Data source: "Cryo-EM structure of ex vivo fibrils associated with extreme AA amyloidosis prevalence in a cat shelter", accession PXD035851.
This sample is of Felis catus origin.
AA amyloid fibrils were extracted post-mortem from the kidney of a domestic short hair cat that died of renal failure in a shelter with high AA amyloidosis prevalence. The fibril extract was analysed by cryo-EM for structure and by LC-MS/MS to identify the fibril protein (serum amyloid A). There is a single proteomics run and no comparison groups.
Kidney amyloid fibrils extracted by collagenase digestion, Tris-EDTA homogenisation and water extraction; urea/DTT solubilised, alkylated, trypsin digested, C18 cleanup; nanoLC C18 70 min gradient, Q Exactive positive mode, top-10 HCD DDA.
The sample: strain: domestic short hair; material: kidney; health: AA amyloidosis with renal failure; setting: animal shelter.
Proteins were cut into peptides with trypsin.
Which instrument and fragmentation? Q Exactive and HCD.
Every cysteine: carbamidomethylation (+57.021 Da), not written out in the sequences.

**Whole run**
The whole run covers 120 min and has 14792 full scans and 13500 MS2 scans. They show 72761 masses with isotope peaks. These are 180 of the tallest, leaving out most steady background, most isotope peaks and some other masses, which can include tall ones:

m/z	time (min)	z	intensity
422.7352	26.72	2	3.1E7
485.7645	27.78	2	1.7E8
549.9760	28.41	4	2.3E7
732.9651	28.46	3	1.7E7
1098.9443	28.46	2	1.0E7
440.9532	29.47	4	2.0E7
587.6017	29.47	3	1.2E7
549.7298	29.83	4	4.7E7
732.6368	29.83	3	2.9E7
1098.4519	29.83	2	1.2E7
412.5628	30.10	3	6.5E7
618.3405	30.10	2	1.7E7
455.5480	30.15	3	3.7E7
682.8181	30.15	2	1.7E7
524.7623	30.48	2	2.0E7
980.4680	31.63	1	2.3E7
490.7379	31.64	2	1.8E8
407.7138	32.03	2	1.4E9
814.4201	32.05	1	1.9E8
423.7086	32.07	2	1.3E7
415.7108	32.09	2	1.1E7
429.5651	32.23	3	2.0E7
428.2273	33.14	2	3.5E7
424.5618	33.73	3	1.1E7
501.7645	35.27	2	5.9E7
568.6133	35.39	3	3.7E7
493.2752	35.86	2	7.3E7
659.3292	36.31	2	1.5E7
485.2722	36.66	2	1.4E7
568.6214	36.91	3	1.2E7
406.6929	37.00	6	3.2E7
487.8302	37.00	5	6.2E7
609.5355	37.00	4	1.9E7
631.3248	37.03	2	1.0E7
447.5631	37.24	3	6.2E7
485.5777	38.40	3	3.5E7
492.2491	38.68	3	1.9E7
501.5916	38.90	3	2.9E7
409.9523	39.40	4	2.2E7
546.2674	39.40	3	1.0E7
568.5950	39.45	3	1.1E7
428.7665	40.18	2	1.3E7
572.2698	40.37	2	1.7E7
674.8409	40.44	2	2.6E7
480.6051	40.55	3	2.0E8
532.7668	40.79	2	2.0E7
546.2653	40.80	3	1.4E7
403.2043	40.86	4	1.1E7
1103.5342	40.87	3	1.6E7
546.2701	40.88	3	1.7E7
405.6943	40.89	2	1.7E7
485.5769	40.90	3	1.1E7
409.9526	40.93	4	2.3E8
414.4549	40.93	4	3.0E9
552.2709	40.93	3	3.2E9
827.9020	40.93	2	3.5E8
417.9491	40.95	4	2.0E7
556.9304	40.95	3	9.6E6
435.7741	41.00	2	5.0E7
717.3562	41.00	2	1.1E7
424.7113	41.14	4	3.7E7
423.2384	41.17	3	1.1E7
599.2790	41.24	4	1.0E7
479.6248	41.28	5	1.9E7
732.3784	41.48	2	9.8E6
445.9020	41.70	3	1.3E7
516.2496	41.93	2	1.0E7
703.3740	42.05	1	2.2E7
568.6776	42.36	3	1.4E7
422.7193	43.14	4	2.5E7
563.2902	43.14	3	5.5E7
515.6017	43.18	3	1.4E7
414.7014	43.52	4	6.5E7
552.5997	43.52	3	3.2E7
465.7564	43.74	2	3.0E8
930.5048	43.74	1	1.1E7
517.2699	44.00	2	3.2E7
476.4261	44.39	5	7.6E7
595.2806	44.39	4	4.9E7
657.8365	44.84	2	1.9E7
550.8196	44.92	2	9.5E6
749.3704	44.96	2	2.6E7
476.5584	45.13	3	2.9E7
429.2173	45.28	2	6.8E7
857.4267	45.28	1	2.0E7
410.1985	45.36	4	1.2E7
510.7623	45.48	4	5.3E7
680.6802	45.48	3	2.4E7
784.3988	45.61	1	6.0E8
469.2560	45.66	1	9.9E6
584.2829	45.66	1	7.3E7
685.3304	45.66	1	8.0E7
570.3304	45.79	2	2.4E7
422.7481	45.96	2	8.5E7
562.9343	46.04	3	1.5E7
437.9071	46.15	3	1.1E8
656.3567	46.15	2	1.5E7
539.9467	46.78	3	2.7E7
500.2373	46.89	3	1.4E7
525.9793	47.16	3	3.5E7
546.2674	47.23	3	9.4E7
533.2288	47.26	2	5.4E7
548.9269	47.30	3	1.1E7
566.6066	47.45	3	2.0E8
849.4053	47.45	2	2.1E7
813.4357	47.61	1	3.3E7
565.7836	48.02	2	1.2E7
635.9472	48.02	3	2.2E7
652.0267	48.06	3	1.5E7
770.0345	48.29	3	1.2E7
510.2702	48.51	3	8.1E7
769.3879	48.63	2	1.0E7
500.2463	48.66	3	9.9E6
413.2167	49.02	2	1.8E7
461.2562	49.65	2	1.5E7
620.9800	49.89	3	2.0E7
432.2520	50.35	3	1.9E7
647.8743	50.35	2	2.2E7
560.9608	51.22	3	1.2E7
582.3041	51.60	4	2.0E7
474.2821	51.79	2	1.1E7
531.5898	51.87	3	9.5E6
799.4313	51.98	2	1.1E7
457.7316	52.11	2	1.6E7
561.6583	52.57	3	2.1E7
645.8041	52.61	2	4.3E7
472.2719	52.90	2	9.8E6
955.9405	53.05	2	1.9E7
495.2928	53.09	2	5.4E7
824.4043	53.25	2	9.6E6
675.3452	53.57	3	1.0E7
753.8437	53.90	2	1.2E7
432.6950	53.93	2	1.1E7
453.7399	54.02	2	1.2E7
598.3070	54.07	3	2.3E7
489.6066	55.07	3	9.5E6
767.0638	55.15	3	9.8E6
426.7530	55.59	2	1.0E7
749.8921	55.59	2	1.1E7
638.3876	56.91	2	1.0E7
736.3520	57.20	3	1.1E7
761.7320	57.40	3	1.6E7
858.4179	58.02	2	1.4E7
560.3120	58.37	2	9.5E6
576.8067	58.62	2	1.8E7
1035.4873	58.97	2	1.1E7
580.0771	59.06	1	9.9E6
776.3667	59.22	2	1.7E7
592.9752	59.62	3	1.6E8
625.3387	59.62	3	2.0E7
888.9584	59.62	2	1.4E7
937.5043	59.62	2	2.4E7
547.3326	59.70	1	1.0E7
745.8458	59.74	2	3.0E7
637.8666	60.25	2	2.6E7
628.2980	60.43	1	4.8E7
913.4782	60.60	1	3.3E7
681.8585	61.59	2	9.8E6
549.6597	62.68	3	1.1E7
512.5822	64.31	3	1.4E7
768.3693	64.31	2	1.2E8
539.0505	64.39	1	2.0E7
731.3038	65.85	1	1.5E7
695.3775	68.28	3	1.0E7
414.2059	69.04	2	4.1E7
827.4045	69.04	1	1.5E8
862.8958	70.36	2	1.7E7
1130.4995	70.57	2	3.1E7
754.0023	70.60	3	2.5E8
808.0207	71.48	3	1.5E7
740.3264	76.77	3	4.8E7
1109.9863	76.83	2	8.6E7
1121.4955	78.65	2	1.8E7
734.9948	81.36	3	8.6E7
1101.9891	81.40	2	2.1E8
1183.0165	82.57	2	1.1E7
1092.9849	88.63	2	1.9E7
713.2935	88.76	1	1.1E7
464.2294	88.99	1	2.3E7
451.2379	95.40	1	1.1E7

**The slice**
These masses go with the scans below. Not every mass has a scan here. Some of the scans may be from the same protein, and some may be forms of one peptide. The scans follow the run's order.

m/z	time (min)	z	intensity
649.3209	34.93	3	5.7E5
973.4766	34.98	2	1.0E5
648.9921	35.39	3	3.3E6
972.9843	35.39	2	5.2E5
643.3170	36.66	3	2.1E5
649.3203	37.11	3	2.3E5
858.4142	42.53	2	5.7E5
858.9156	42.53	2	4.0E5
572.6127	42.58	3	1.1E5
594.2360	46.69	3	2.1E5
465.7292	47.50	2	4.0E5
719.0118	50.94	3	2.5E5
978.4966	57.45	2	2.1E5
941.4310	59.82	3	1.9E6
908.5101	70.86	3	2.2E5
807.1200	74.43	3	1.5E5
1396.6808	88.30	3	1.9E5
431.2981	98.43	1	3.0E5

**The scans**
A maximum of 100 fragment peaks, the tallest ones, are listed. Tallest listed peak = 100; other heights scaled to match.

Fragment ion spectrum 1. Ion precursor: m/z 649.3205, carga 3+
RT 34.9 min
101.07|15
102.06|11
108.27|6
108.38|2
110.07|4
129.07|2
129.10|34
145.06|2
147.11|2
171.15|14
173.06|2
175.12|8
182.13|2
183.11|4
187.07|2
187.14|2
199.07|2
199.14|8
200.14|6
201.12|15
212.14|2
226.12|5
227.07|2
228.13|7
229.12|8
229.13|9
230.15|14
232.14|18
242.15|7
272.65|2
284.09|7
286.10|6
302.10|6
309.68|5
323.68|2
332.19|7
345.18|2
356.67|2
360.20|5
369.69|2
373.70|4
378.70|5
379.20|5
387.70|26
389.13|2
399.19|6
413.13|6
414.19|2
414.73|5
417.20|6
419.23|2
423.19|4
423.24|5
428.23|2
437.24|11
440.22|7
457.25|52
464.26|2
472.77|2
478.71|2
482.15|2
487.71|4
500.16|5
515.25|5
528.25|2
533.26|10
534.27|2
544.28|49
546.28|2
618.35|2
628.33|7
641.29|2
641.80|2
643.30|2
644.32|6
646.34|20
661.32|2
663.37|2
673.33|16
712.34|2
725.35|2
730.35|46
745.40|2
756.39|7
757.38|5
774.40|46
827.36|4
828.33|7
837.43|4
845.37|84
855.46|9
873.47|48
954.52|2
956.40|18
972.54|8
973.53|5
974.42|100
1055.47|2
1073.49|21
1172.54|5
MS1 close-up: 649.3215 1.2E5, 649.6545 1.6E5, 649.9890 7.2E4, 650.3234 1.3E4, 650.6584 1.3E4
Rank 1: TKDSTIQVVEN(deam)GESPQGR, 0.99
From: Uromodulin (UMOD, A0ABI7Z939)
Fragment annotation: y9 (974.42) | y8 (845.37) | y4 (457.25) | y5 (544.28) | b8 (873.47) | b7 (774.40) | y7 (730.35) | b7++ (387.70) | y10 (1073.49) | b6 (646.34) | y2 (232.14) | y9-H2O (956.40) | y6 (673.33) | imm. Q (101.07) | int VE-CO (201.12) | int VV-CO (171.15) | b2 (230.15) | b8++ (437.24) | imm. E (102.06) | b5 (533.26) | b8-H2O (855.46) | y4++ (229.13) | int VV (199.14) | y1 (175.12) | b9 (972.54) | int VE (229.12) | int IQ (242.15) | b6-H2O (628.33) | b7-H2O (756.39) | y4-NH3 (440.22) | int QV (228.13) | int EN(deam)G-H2O (284.09) | int QV-CO (200.14) | int DSTI (417.20) | int EN(deam)G (302.10) | y11 (1172.54) | y3 (360.20) | b7-H2O++ (378.70) | b5-H2O (515.25) | int PQ (226.12) | y8-H2O (827.36) | y8++ (423.19) | y9++ (487.71) | b3 (345.18) | b8-H2O++ (428.23) | a6 (618.35) | y5++ (272.65) | int N(deam)G-CO (145.06) | y9-H2O++ (478.71) | y10-H2O (1055.47) | b2-H2O (212.14) | y12-H2O++ (641.80) | int N(deam)G (173.06) | b9-H2O (954.52) | y10-H2O++ (528.25) | y7-H2O (712.34) | int GE (187.07) | int N(deam)GES (389.13) | y7-H2O++ (356.67) | b6++ (323.68)

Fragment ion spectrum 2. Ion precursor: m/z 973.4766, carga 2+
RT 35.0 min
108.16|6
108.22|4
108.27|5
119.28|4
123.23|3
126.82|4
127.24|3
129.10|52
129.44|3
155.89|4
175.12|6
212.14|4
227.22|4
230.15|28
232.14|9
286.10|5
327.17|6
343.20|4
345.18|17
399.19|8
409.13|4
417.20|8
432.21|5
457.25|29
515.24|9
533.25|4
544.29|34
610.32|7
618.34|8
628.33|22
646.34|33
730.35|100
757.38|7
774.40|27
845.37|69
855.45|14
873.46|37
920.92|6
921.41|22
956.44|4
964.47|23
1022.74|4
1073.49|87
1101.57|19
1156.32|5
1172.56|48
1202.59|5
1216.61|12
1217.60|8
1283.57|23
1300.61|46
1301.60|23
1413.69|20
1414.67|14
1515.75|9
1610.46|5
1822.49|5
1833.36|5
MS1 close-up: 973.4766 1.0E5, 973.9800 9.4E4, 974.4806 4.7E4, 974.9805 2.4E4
Same neutral mass as scan 1, in a different charge state and at about the same time. Recurring here: scan 1's y1, y2, y4, y5, y7, y8, y10 and y11.
Rank 1: TKDSTIQVVEN(deam)GESPQGR, 0.99
From: Uromodulin (UMOD, A0ABI7Z939)
Fragment annotation: y7 (730.35) | y10 (1073.49) | y8 (845.37) | y11 (1172.56) | y12 (1300.61) | b8 (873.46) | y5 (544.29) | b6 (646.34) | y4 (457.25) | b2 (230.15) | b7 (774.40) | y12-NH3 (1283.57) | precursor-H2O++ (964.47) | b6-H2O (628.33) | y13 (1413.69) | b10 (1101.57) | b3 (345.18) | b8-H2O (855.45) | b11 (1216.61) | b5-H2O (515.24) | y2 (232.14) | int DSTI (417.20) | a6 (618.34) | b7-NH3 (757.38) | y1 (175.12) | b3-H2O (327.17) | b4 (432.21) | b5 (533.25) | b2-H2O (212.14) | int TIQ (343.20)

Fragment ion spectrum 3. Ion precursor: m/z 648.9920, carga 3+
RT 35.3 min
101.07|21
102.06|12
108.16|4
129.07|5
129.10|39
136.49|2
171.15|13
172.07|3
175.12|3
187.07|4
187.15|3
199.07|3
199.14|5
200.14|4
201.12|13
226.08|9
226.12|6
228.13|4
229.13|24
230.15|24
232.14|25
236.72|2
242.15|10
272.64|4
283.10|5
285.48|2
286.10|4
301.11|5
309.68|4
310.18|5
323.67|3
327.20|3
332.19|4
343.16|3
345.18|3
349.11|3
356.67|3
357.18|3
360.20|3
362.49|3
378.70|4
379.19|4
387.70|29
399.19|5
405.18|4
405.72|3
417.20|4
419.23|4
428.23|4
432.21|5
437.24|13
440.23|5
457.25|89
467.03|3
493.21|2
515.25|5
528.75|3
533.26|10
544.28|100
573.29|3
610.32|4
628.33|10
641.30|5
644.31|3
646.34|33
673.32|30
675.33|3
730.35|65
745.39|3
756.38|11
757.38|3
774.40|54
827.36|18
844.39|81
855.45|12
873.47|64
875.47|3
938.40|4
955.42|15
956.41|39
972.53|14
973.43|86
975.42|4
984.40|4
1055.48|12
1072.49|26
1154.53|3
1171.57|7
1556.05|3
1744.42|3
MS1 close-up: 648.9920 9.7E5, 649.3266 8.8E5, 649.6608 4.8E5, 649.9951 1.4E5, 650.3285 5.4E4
Relative to scan 2, the neutral mass is about 0.98 Da lighter. The peaks in common include scan 2's b6, b7, b8, y1, y2, y4, y5 and y7. Shifted by that mass: scan 2's y8 to 844.39, y10 to 1072.49, y11 to 1171.57.
Rank 1: TKDSTIQVVENGESPQGR, 0.99
From: Uromodulin (UMOD, A0ABI7Z939)
Fragment annotation: y5 (544.28) | y4 (457.25) | y9 (973.43) | y8 (844.39) | y7 (730.35) | b8 (873.47) | b7 (774.40) | y9-NH3 (956.41) | b6 (646.34) | y6 (673.32) | b7++ (387.70) | y10 (1072.49) | y2 (232.14) | b2 (230.15) | imm. Q (101.07) | y8-NH3 (827.36) | y9-H2O (955.42) | b9 (972.53) | int VV-CO (171.15) | b8++ (437.24) | b8-H2O (855.45) | imm. E (102.06) | y10-NH3 (1055.48) | b7-H2O (756.38) | int IQ (242.15) | b5 (533.26) | b6-H2O (628.33) | y11 (1171.57) | int PQ (226.12) | b4 (432.21) | int VV (199.14) | int ENG (301.11) | b5-H2O (515.25) | y4-NH3 (440.23) | int ENG-H2O (283.10) | y12-H2O++ (641.30) | b7-H2O++ (378.70) | b8-H2O++ (428.23) | y5++ (272.64) | int DSTI (417.20) | b7-NH3++ (379.19) | int GE (187.07) | int QV-CO (200.14) | int QV (228.13) | int QVV (327.20) | y11-NH3 (1154.53) | b6++ (323.67) | y3 (360.20) | int VEN (343.16) | y1 (175.12) | int NG (172.07) | y14++ (757.38) | b3 (345.18) | y7-H2O++ (356.67)

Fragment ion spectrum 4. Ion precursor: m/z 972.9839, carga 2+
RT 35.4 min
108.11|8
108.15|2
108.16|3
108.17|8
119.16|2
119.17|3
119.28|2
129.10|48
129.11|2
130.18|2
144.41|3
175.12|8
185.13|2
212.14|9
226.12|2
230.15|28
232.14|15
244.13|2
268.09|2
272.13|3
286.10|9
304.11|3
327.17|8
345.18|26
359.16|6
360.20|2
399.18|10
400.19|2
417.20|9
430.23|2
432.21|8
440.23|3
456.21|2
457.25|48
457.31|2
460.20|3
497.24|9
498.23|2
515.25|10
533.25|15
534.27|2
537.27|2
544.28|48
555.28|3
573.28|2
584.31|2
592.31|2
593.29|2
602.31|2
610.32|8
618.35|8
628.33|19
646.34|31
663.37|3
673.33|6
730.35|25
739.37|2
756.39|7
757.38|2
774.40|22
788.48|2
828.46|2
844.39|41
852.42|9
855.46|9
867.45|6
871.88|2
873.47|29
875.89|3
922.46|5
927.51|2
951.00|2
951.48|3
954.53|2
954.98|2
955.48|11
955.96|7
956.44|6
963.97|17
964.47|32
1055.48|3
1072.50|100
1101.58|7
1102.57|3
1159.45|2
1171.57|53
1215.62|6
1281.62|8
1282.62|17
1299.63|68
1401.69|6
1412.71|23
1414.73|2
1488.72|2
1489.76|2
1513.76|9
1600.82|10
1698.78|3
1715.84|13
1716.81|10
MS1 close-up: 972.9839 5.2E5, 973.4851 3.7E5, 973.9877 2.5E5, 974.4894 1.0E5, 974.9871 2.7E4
The same neutral mass as scan 3, at another charge and at about the same time. Shared peaks include that scan's y4, y5, y6, y7, y8, y10, y11 and y14++.
Rank 1: TKDSTIQVVENGESPQGR, 0.99
From: Uromodulin (UMOD, A0ABI7Z939)
Fragment annotation: y10 (1072.50) | y12 (1299.63) | y11 (1171.57) | y5 (544.28) | y4 (457.25) | y8 (844.39) | precursor-NH3++ (964.47) | b6 (646.34) | b8 (873.47) | b2 (230.15) | b3 (345.18) | y7 (730.35) | y13 (1412.71) | b7 (774.40) | b6-H2O (628.33) | precursor-H2O++ (963.97) | y2 (232.14) | b5 (533.25) | y16 (1715.84) | b5-H2O (515.25) | int DST-H2O (286.10) | y14 (1513.76) | b2-H2O (212.14) | int DSTI (417.20) | b8-H2O (855.46) | a6 (618.35) | b3-H2O (327.17) | b4 (432.21) | y1 (175.12) | y12-H2O (1281.62) | b10 (1101.58) | b7-H2O (756.39) | b13 (1401.69) | y6 (673.33) | b11 (1215.62) | y17++ (922.46) | y4-NH3 (440.23) | y10-NH3 (1055.48) | y16-NH3 (1698.78) | int DST (304.11) | y14++ (757.38) | b14 (1488.72) | int STIQ (430.23) | y3 (360.20) | int PQ (226.12) | b9-H2O (954.53) | int KD (244.13)

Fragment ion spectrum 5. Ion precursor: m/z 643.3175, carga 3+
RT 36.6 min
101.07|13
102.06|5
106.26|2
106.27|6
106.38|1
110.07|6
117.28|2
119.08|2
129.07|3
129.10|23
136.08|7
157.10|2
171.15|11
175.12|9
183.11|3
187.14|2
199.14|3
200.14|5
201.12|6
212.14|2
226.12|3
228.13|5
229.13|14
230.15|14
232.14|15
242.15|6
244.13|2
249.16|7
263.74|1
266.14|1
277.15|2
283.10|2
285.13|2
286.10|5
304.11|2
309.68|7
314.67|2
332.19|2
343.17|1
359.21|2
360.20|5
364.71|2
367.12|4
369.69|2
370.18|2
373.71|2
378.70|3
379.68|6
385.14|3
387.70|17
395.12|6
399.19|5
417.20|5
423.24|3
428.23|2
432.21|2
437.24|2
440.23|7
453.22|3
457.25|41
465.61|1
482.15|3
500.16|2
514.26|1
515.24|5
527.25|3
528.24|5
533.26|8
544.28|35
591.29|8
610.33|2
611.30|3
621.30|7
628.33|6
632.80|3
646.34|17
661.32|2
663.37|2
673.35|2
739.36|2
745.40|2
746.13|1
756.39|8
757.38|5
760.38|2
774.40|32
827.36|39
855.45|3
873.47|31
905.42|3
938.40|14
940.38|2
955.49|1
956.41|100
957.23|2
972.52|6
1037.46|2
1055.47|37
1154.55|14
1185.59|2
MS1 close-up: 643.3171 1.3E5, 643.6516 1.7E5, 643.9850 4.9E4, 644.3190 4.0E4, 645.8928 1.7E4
Compared with scan 4, this peptide measures about 17.02 Da lighter. The peaks in common include scan 4's b6, b7, b8, y1, y2, y3, y4 and y5. Moved by the same mass: that scan's y8 to 827.36, y10 to 1055.47, y11 to 1154.55.
Rank 1: TKDSTIQVVEN(-nh3)GESPQGR, 0.70
From: Uromodulin (UMOD, A0ABI7Z939), if the peptide is right
Fragment annotation: y9 (956.41) | y4 (457.25) | y8 (827.36) | y10 (1055.47) | y5 (544.28) | b7 (774.40) | b8 (873.47) | b7++ (387.70) | b6 (646.34) | y2 (232.14) | y9-H2O (938.40) | b2 (230.15) | y11 (1154.55) | y4++ (229.13) | imm. Q (101.07) | int VV-CO (171.15) | y1 (175.12) | b7-H2O (756.39) | b5 (533.26) | b11-NH3++ (591.29) | y4-NH3 (440.23) | b6-H2O (628.33) | int IQ (242.15) | int QV-CO (200.14) | b5-H2O (515.24) | y10++ (528.24) | int QV (228.13) | b7-NH3 (757.38) | int DST-H2O (286.10) | imm. E (102.06) | y3 (360.20) | int DSTI (417.20) | y17-NH3++ (905.42) | y12-H2O++ (632.80) | int VV (199.14) | b8-H2O (855.45) | int PQ (226.12) | b7-H2O++ (378.70) | b8++ (437.24) | int KD (244.13) | y10-H2O (1037.46) | b4 (432.21) | b8-H2O++ (428.23) | b2-H2O (212.14) | b6-H2O++ (314.67) | int DST (304.11) | y3-NH3 (343.17)

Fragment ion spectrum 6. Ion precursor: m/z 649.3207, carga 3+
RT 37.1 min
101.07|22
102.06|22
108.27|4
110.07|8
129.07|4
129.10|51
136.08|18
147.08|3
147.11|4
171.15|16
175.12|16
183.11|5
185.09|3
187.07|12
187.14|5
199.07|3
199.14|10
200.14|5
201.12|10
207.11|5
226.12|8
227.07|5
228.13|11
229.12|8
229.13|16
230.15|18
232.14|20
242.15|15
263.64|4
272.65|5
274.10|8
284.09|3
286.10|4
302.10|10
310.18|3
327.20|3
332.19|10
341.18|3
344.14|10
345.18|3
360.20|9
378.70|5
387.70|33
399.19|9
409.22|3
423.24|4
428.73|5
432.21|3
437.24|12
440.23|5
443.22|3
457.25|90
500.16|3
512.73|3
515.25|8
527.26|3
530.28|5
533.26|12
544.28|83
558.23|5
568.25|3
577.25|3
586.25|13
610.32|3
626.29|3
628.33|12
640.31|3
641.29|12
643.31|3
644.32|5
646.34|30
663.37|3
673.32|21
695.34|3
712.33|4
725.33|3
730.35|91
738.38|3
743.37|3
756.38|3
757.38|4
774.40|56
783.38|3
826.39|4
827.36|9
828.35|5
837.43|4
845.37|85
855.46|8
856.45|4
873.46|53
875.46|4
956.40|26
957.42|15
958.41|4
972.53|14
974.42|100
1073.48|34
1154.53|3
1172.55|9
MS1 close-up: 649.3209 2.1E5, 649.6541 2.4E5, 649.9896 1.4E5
Same precursor as scan 1, but 2 min later. Recurring here: scan 1's y5, y5++, y6, y7, y8, y9, y10 and y11.
Rank 1: TKDSTIQVVEN(deam)GESPQGR, 0.99
From: Uromodulin (UMOD, A0ABI7Z939)
Fragment annotation: y9 (974.42) | y7 (730.35) | y4 (457.25) | y8 (845.37) | y5 (544.28) | b7 (774.40) | b8 (873.46) | y10 (1073.48) | b7++ (387.70) | b6 (646.34) | y9-H2O (956.40) | imm. E (102.06) | imm. Q (101.07) | y6 (673.32) | y2 (232.14) | b2 (230.15) | y1 (175.12) | int VV-CO (171.15) | y4++ (229.13) | int IQ (242.15) | b9 (972.53) | int GE (187.07) | b8++ (437.24) | b6-H2O (628.33) | b5 (533.26) | int QV (228.13) | int EN(deam)G (302.10) | int VV (199.14) | int VEN(deam) (344.14) | y8-H2O (827.36) | y3 (360.20) | y11 (1172.55) | b8-H2O (855.46) | int PQ (226.12) | int GES (274.10) | b5-H2O (515.25) | y5++ (272.65) | int QV-CO (200.14) | b7-H2O++ (378.70) | y8-NH3 (828.35) | y4-NH3 (440.23) | y5-H2O++ (263.64) | y7-H2O (712.33) | b4 (432.21) | y11-H2O (1154.53) | b3 (345.18) | y5-NH3 (527.26) | precursor-H2O+++ (643.31) | int SP (185.09) | int QVV (327.20) | int EN(deam)G-H2O (284.09)

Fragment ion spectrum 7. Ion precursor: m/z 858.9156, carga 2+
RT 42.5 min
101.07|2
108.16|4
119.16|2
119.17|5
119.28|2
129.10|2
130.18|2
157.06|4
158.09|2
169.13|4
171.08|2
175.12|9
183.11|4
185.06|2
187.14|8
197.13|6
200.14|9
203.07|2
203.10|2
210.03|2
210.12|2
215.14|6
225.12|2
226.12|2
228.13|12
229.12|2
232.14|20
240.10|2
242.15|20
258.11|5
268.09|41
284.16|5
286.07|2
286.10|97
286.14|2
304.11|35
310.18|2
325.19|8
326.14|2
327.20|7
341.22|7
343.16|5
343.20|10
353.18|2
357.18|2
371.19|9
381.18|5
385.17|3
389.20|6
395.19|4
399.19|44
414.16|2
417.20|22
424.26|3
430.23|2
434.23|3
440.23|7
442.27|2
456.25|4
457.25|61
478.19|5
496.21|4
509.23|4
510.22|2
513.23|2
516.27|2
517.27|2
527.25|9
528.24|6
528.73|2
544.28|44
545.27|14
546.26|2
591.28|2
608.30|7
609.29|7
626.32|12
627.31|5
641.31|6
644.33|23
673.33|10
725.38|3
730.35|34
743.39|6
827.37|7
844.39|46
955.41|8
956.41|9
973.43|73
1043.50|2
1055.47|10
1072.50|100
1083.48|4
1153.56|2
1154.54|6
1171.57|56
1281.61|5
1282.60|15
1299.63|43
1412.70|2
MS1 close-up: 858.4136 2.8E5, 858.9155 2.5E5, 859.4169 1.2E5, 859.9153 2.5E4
Rank 1: DSTIQVVENGESPQGR isolated at M+1, 0.99
From: Uromodulin (UMOD, A0ABI7Z939)
Fragment annotation: y10 (1072.50) | b3-H2O (286.10) | y9 (973.43) | y4 (457.25) | y11 (1171.57) | y8 (844.39) | y5 (544.28) | b4-H2O (399.19) | y12 (1299.63) | b3 (304.11) | y7 (730.35) | b6 (644.33) | b4 (417.20) | y2 (232.14) | int IQ (242.15) | y12-NH3 (1282.60) | b6-H2O (626.32) | int QV (228.13) | y10-NH3 (1055.47) | y6 (673.33) | int TIQ (343.20) | y9-NH3 (956.41) | int QV-CO (200.14) | b5-H2O (527.25) | y1 (175.12) | int TI-CO (187.14) | y9-H2O (955.41) | int TIQ-H2O (325.19) | int IQV (341.22) | y4-NH3 (440.23) | y8-NH3 (827.37) | int QVV (327.20) | y12-H2O++ (641.31) | a4 (389.20) | int TI (215.14) | int TI-H2O (197.13) | b11-H2O (1154.54) | b7 (743.39) | y12-H2O (1281.61) | int VEN (343.16) | int QVVE (456.25) | b7-H2O (725.38) | int TIQV (442.27) | imm. Q (101.07) | int PQ (226.12) | b2-H2O (185.06) | y11-H2O (1153.56) | int VE (229.12) | b10 (1043.50) | int STIQ (430.23) | b2 (203.07) | y1-NH3 (158.09)

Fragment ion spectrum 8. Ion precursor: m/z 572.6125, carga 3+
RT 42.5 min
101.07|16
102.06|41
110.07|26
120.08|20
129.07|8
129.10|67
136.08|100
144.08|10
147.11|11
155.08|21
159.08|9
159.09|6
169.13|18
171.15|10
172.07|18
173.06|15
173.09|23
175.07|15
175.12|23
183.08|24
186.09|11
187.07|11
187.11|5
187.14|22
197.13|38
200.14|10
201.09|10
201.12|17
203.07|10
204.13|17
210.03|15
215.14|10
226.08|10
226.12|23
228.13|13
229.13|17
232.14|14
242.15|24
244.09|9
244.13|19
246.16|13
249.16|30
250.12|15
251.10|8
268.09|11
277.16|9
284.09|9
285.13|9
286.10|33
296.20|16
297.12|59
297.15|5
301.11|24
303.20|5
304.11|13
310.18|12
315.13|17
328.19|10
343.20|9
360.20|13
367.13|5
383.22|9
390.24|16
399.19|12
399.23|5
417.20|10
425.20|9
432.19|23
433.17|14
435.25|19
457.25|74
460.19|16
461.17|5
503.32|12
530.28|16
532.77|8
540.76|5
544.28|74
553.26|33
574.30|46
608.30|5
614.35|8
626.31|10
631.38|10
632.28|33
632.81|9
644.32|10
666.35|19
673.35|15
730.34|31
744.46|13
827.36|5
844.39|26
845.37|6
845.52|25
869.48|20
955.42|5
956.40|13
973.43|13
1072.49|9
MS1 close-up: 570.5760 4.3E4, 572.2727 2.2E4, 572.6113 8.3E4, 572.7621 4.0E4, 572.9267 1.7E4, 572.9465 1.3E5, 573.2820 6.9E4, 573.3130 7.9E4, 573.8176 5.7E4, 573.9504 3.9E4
Compared with scan 4, this peptide measures about 229.14 Da lighter. The peaks in common include scan 4's y1, y2, y3, y4, y5, y7, y8 and y10. Shifted by that mass: that scan's b4 to 203.07 (b2 here), b5 to 304.11 (b3 here), b6 to 417.20 (b4 here), b8 to 644.32 (b6 here).
Rank 1: DSTIQVVENGESPQGR, 0.99
From: Uromodulin (UMOD, A0ABI7Z939)
Fragment annotation: y4 (457.25) | y5 (544.28) | imm. E (102.06) | b3-H2O (286.10) | y7 (730.34) | y8 (844.39) | int ENG (301.11) | y1 (175.12) | y4++ (229.13) | imm. Q (101.07) | a2 (175.07) | y2 (232.14) | b3 (304.11) | y9-NH3 (956.40) | y9 (973.43) | y3 (360.20) | int VVE-H2O (310.18) | b4-H2O (399.19) | b6 (644.32) | int VVE (328.19) | b2 (203.07) | b6-H2O (626.31) | b4 (417.20) | int TIQ (343.20) | y10 (1072.49) | y9-H2O (955.42) | y8-NH3 (827.36)

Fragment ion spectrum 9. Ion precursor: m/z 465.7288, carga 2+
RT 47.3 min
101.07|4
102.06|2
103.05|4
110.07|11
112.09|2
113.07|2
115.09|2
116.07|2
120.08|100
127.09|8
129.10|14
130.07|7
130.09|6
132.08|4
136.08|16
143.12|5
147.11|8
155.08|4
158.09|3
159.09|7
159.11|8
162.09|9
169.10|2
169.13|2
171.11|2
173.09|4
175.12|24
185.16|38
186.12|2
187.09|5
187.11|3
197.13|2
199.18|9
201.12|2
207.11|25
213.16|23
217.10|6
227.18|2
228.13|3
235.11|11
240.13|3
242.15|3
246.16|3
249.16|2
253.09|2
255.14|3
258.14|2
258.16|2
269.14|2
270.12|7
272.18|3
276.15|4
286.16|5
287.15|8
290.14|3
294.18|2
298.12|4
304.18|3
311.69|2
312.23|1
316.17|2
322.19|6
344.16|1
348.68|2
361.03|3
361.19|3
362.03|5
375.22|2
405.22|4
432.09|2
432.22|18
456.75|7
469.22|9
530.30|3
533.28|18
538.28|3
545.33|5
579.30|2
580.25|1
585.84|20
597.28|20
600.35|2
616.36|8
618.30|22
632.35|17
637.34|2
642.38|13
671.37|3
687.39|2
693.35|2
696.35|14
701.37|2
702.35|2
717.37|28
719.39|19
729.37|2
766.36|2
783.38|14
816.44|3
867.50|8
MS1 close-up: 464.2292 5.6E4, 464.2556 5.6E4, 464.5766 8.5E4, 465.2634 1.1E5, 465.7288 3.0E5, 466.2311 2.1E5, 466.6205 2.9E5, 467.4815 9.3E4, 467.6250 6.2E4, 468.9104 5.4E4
Rank 1: FSVQM(ox)FR, 0.99
From: Uromodulin (UMOD, A0ABI7Z939)
Fragment annotation: imm. F (120.08) | a2 (207.11) | y1 (175.12) | y4 (597.28) | y6-CH4SO (719.39) | y4-CH4SO (533.28) | y5-CH4SO (632.35) | y5 (696.35) | y6 (783.38) | b2 (235.11) | y3 (469.22) | b2-H2O (217.10) | y2 (322.19) | imm. Q (101.07) | y3-CH4SO (405.22) | y2-H2O (304.18) | y1-NH3 (158.09) | imm. R-NH3 (112.09) | y5++ (348.68) | b3-H2O (316.17) | y4-NH3 (580.25)

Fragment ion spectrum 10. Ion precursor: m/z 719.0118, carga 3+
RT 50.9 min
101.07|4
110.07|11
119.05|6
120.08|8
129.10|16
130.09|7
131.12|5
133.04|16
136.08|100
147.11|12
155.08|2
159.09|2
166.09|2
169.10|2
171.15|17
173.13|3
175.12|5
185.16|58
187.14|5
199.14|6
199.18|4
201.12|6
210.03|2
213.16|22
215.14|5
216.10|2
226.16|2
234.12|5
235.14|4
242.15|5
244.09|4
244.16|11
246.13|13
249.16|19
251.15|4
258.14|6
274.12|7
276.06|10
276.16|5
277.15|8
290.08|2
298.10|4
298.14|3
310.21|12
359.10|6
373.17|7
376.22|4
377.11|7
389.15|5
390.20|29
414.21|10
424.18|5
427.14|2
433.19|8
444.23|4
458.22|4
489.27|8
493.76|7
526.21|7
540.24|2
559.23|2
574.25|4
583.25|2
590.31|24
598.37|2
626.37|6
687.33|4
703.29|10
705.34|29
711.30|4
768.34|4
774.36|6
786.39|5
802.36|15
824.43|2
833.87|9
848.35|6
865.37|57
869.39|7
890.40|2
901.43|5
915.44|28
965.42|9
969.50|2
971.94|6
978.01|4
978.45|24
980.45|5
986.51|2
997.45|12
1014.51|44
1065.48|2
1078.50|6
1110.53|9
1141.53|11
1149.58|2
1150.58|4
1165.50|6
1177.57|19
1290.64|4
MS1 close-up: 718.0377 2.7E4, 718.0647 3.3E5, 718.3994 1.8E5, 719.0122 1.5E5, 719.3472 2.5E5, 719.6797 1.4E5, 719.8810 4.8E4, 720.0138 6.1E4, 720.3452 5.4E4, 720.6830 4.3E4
Rank 1: LVYLHCEVYLCDTVNEK, 0.99
From: Uromodulin (UMOD, A0ABI7Z939)
Fragment annotation: imm. Y (136.08) | a2 (185.16) | y7 (865.37) | b8 (1014.51) | y6 (705.34) | y3 (390.20) | b7 (915.44) | y5 (590.31) | y8 (978.45) | b2 (213.16) | b9 (1177.57) | int YL-CO (249.16) | y1-H2O (129.10) | imm. C(cam) (133.04) | int LC-CO (246.13) | y1 (147.11) | imm. H (110.07) | y9 (1141.53) | int YLH (414.21) | int CD (276.06) | y13++ (833.87) | y7++ (433.19) | int YL (277.15) | y4 (489.27) | int HCEV (526.21) | y3-NH3 (373.17) | y1-NH3 (130.09) | int CDT (377.11) | int LC (274.12) | int CDT-H2O (359.10) | y15++ (971.94) | int TV (201.12) | y2-H2O (258.14) | b5 (626.37) | y7-NH3 (848.35) | b12-H2O++ (774.36) | y2 (276.16) | b6 (786.39) | y7-H2O++ (424.18) | int CEV (389.15) | b7++ (458.22) | int YLHC (574.25) | b10 (1290.64) | int HC (298.10) | int NE (244.09) | b3 (376.22) | y6-H2O (687.33) | int LH (251.15) | int TV-CO (173.13) | y14++ (890.40) | a8 (986.51) | int HCE (427.14) | a9 (1149.58) | int NE-CO (216.10) | a5 (598.37) | int CE (290.08)

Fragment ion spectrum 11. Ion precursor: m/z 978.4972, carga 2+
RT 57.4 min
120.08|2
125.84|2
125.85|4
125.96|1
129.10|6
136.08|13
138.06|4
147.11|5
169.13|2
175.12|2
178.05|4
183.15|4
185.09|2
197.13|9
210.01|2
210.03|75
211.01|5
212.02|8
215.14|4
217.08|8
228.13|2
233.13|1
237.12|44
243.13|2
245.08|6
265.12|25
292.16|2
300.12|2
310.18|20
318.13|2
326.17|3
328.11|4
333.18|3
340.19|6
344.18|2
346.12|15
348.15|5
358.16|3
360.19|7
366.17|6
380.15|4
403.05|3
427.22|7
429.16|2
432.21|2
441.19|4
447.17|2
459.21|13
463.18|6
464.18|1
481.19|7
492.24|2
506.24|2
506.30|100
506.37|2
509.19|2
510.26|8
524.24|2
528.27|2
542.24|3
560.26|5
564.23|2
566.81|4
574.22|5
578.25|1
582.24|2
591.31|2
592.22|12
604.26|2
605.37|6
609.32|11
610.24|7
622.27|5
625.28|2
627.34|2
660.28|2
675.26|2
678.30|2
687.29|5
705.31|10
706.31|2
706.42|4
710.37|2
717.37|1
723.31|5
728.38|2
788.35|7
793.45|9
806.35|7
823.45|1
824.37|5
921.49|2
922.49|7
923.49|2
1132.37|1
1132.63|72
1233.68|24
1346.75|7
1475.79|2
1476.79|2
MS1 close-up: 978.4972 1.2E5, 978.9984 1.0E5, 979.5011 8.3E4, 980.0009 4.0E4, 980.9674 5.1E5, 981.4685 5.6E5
Rank 1: TYTDELTPIESTVPVYK, 0.99
From: NADH dehydrogenase [ubiquinone] iron-sulfur protein 3, mitochondrial (NDUFS3, A0ABI7Y8K6)
Fragment annotation: y4 (506.30) | y10 (1132.63) | a2 (237.12) | b2 (265.12) | y11 (1233.68) | y2 (310.18) | int TDE (346.12) | imm. Y (136.08) | int TDEL (459.21) | b5-H2O (592.22) | b6-H2O (705.31) | y7 (793.45) | int VP (197.13) | int TD (217.08) | b7-H2O (806.35) | b4 (481.19) | y8 (922.49) | int PIES (427.22) | b5 (610.24) | y12 (1346.75) | int PVY (360.19) | int PIE (340.19) | y5 (605.37) | int DE (245.08) | b4-H2O (463.18) | y1-H2O (129.10) | b3 (366.17) | b6 (723.31) | b7 (824.37) | y1 (147.11) | b3-H2O (348.15) | int TDE-H2O (328.11) | int YTD (380.15) | y10++ (566.81) | int LT (215.14) | y6 (706.42) | int DEL (358.16) | int ELT-H2O (326.17) | int ELT (344.18) | int PIESTV (627.34) | int YTDE (509.19) | int EL (243.13) | int EST (318.13) | int VP-CO (169.13) | int EST-H2O (300.12) | a5 (582.24) | y2-H2O (292.16) | y13 M+1 (1476.79) | y13 (1475.79) | int PIEST (528.27)

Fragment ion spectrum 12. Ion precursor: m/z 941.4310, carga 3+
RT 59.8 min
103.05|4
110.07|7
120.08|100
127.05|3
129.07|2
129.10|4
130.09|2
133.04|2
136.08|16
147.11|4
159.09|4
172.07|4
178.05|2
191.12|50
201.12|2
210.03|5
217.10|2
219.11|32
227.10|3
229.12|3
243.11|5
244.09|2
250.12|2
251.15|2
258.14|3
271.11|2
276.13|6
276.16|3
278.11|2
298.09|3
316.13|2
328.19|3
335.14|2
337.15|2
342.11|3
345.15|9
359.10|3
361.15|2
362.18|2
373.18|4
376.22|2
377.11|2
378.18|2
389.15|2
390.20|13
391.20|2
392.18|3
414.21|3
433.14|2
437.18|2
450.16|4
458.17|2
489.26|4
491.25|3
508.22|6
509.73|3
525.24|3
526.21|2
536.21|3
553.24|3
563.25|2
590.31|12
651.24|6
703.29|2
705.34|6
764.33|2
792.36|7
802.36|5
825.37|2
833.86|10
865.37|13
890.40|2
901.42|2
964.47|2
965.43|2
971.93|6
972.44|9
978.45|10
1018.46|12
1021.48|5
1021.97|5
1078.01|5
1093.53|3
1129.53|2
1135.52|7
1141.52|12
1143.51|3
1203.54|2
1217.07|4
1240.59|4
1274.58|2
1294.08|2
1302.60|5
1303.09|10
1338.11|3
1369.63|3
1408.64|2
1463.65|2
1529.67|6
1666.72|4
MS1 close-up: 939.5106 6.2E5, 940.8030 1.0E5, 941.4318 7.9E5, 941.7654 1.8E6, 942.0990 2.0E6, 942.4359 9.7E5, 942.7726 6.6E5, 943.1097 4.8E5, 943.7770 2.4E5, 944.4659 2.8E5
Compared with scan 10, the neutral mass is about 667.26 Da heavier. Recurring here: scan 10's y5, y6, y7, y8, y9, y13++, y14++ and y15++.
Rank 1: FAGNYDLVYLHCEVYLCDTVNEK, 0.99
From: Uromodulin (UMOD, A0ABI7Z939)
Fragment annotation: imm. F (120.08) | a2 (191.12) | b2 (219.11) | imm. Y (136.08) | y3 (390.20) | y7 (865.37) | y9 (1141.52) | y5 (590.31) | y8 (978.45) | y21++ M+1 (1303.09) | y13++ (833.86) | y15++ M+1 (972.44) | y18++ (1135.52) | imm. H (110.07) | b3 (276.13) | y6 (705.34) | y12 (1529.67) | y15++ (971.93) | b6-NH3 (651.24) | y21++ (1302.60) | y17++ (1078.01) | int AGN (243.11) | y16++ (1021.48) | y1 (147.11) | y3-NH3 (373.18) | y10 (1240.59) | y4 (489.26) | int GN (172.07) | b20++ (1217.07) | y1-H2O (129.10) | y13 (1666.72) | int GNYD (450.16) | int YDL (392.18) | b5 (553.24) | y22++ (1338.11) | y11 (1369.63) | y2-H2O (258.14) | int YLH (414.21) | int DLV (328.19) | b5-NH3 (536.21) | int DL (229.12) | int CDT-H2O (359.10) | y2 (276.16) | int YDLV (491.25) | a5 (525.24) | int HC (298.09) | y21-NH3++ (1294.08) | int NY (278.11) | int LH (251.15) | y14++ (890.40) | b7-NH3 (764.33) | int CEV (389.15) | int GNY (335.14) | int NY-CO (250.12) | int HCEV (526.21) | int YLC (437.18) | int CDT (377.11) | y1-NH3 (130.09) | int TV (201.12) | int NE (244.09) | imm. C(cam) (133.04) | int AG (129.07) | int LVY (376.22)

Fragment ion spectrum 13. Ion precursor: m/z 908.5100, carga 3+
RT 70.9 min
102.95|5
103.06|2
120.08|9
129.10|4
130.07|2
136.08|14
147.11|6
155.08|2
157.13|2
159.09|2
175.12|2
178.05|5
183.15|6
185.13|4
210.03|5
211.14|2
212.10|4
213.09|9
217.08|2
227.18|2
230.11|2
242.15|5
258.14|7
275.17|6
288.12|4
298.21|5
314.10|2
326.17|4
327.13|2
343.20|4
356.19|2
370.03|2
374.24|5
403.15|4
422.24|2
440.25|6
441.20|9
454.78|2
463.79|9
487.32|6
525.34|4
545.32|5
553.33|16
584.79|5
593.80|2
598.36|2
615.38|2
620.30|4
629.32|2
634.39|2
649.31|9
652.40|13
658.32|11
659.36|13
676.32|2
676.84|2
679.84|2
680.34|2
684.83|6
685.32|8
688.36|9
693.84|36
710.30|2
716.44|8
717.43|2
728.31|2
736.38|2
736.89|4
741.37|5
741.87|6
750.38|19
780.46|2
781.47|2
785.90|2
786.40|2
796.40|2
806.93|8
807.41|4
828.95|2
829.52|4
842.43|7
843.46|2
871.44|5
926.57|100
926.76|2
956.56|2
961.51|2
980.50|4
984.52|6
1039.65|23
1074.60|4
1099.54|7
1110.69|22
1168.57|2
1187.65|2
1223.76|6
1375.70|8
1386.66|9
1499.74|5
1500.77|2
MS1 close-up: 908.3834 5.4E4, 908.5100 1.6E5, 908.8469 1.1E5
Rank 1: FRLQNPDLDSEALLALPLTQLVQK isolated at M+1, 0.99
From: fatty acid amide hydrolase (FAAH, A0ABI8A8D0)
Fragment annotation: y8 (926.57) | b12++ (693.84) | y9 (1039.65) | y10 (1110.69) | b13++ (750.38) | int PLTQL (553.33) | int PLTQLV (652.40) | b5 (659.36) | b11++ (658.32) | int PDLD (441.20) | int PD (213.09) | b12 (1386.66) | b11-H2O++ (649.31) | imm. F (120.08) | y8++ (463.79) | b12-NH3++ (685.32) | b14++ (806.93) | y2-NH3 (258.14) | b9 (1099.54) | b15++ (842.43) | b12-H2O++ (684.83) | int PLTQ (440.25) | b8 (984.52) | b13-NH3++ (741.87) | y2 (275.17) | y4 (487.32) | y11 (1223.76) | y1 (147.11) | int LP-CO (183.15) | int LQ (242.15) | int ALL (298.21) | b7 (871.44) | b13-H2O++ (741.37) | b10-H2O++ (584.79) | y3 (374.24) | b13 (1499.74) | b4 (545.32) | int PDL (326.17) | int DSEA (403.15) | int AL (185.13) | y1-H2O (129.10) | int LTQ (343.20) | int NP (212.10) | y7 (829.52) | int SEA (288.12) | int TQ (230.11) | int SE (217.08) | y8-H2O++ (454.78) | b10-H2O (1168.57) | int LP (211.14) | y5-NH3 (598.36) | int NPD (327.13) | y5 (615.38) | int AL-CO (157.13) | int LL (227.18) | int LQN (356.19)

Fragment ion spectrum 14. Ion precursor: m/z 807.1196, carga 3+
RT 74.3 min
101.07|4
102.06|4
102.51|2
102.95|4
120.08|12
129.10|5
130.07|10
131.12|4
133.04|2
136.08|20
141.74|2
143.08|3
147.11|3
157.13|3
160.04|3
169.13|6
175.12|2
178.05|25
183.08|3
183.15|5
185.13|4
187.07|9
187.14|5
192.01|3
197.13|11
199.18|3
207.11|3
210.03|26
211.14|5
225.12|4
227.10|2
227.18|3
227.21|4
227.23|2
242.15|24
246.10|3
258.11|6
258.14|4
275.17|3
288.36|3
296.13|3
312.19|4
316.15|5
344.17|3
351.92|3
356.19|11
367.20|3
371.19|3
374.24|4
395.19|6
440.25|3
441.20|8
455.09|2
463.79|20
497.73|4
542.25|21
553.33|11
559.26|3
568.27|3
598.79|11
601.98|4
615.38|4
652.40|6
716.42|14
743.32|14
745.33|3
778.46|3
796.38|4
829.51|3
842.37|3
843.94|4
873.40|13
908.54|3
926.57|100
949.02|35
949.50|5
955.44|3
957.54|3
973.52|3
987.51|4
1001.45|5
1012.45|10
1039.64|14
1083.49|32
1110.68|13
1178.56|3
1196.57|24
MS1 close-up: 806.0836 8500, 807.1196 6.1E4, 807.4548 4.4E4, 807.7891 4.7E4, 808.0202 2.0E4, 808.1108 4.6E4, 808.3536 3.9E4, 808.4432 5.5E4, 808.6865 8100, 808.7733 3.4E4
Rank 1: LQNPDLDSEALLALPLTQLVQK, 0.99
From: fatty acid amide hydrolase (FAAH, A0ABI8A8D0)
Fragment annotation: y8 (926.57) | b10 (1083.49) | b11 (1196.57) | b2 (242.15) | y8++ (463.79) | y9 (1039.64) | y6 (716.42) | y10 (1110.68) | int PLTQL (553.33) | b3 (356.19) | b9 (1012.45) | int PDLD (441.20) | int PLTQLV (652.40) | int LP-CO (183.15) | y1-H2O (129.10) | int LDS (316.15) | int LP (211.14) | imm. E (102.06) | y2-NH3 (258.14) | b2-NH3 (225.12) | y3 (374.24) | int AL (185.13) | b7 (796.38) | imm. Q (101.07) | y5 (615.38) | int PLT (312.19) | b11-H2O (1178.56) | b5 (568.27) | y7 (829.51) | int AL-CO (157.13) | y1 (147.11) | int LL (227.18) | int LL-CO (199.18) | y2 (275.17)

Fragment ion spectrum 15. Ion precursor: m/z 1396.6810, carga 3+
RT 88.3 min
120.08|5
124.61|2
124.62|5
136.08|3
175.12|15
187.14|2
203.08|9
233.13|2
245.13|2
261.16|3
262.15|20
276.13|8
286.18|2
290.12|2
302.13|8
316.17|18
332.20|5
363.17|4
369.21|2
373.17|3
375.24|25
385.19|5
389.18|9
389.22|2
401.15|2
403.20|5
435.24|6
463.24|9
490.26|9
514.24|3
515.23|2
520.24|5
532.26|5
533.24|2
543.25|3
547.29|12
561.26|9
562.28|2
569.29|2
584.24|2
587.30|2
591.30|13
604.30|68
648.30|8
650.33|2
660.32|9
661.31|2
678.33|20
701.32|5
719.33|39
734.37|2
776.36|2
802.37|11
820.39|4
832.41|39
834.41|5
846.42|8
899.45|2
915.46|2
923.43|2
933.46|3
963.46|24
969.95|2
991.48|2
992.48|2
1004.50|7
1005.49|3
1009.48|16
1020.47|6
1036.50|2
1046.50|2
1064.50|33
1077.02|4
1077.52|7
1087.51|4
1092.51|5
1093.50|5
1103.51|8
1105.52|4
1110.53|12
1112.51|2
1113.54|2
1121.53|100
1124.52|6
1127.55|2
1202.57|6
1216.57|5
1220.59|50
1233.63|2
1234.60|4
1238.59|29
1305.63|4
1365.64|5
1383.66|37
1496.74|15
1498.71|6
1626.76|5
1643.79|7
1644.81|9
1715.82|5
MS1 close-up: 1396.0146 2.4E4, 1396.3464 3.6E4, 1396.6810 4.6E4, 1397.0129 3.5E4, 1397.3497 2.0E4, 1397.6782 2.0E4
Rank 1: MALFQSPAYTQPYQGSSVTLATEAFLYVGTMLDGGDLSR isolated at M+2, 0.99
From: Uromodulin (UMOD, A0ABI7Z939)
Fragment annotation: y11 (1121.53) | y6 (604.30) | y12 (1220.59) | y7 (719.33) | y8 (832.41) | y13 (1383.66) | y10 (1064.50) | b11 (1238.59) | y3 (375.24) | y9 (963.46) | b6 (678.33) | y2 (262.15) | b3 (316.17) | b9 (1009.48) | y1 (175.12) | y14 (1496.74) | b5 (591.30) | b10 (1110.53) | y5 (547.29) | b6-H2O (660.32) | b2 (203.08) | y11++ (561.26) | y4 (490.26) | b4 (463.24) | int QPY (389.18) | y11-H2O (1103.51) | int FQ (276.13) | int ATE (302.13) | b8 (846.42) | b13 (1498.71) | a4 (435.24) | y12-H2O (1202.57) | y13-H2O (1365.64) | b10-NH3 (1093.50) | imm. F (120.08) | b10-H2O (1092.51) | y7-H2O (701.32) | int ALF (332.20) | b14 (1626.76) | int GTML (403.20) | int FQS (363.17) | int LF (261.16) | imm. Y (136.08) | int ATEA (373.17) | int PYQGS (533.24) | int TLA (286.18) | a6 (650.33) | y10-H2O (1046.50) | int GTM (290.12) | y2-NH3 (245.13)

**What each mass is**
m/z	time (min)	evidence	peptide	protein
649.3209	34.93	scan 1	TKDSTIQVVEN(deam)GESPQGR	UMOD
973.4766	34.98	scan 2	TKDSTIQVVEN(deam)GESPQGR	UMOD
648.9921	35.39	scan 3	TKDSTIQVVENGESPQGR	UMOD
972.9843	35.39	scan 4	TKDSTIQVVENGESPQGR	UMOD
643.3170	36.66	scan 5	TKDSTIQVVEN(-nh3)GESPQGR (uncertain)	UMOD, if the peptide is right
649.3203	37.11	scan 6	TKDSTIQVVEN(deam)GESPQGR	UMOD
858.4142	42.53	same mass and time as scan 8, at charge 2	DSTIQVVENGESPQGR	UMOD
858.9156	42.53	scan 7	DSTIQVVENGESPQGR isolated at M+1	UMOD
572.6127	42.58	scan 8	DSTIQVVENGESPQGR	UMOD
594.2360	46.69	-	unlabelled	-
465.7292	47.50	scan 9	FSVQM(ox)FR	UMOD
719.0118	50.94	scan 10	LVYLHCEVYLCDTVNEK	UMOD
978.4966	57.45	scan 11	TYTDELTPIESTVPVYK	NDUFS3
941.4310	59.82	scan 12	FAGNYDLVYLHCEVYLCDTVNEK	UMOD
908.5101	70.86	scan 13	FRLQNPDLDSEALLALPLTQLVQK isolated at M+1	FAAH
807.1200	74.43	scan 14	LQNPDLDSEALLALPLTQLVQK	FAAH
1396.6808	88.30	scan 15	MALFQSPAYTQPYQGSSVTLATEAFLYVGTMLDGGDLSR isolated at M+2	UMOD
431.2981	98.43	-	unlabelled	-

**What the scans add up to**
- Scans 1, 2, 3, 4, 6, 7, 8, 9, 10, 12 and 15: 6 peptides of Uromodulin (UMOD, A0ABI7Z939). These scans cover residues 461-499 and 531-578 of its 642 residues. Scan 5 may belong here too.
- Scans 13 and 14: 2 peptides of fatty acid amide hydrolase (FAAH, A0ABI8A8D0). These scans cover residues 147-170 of its 664 residues.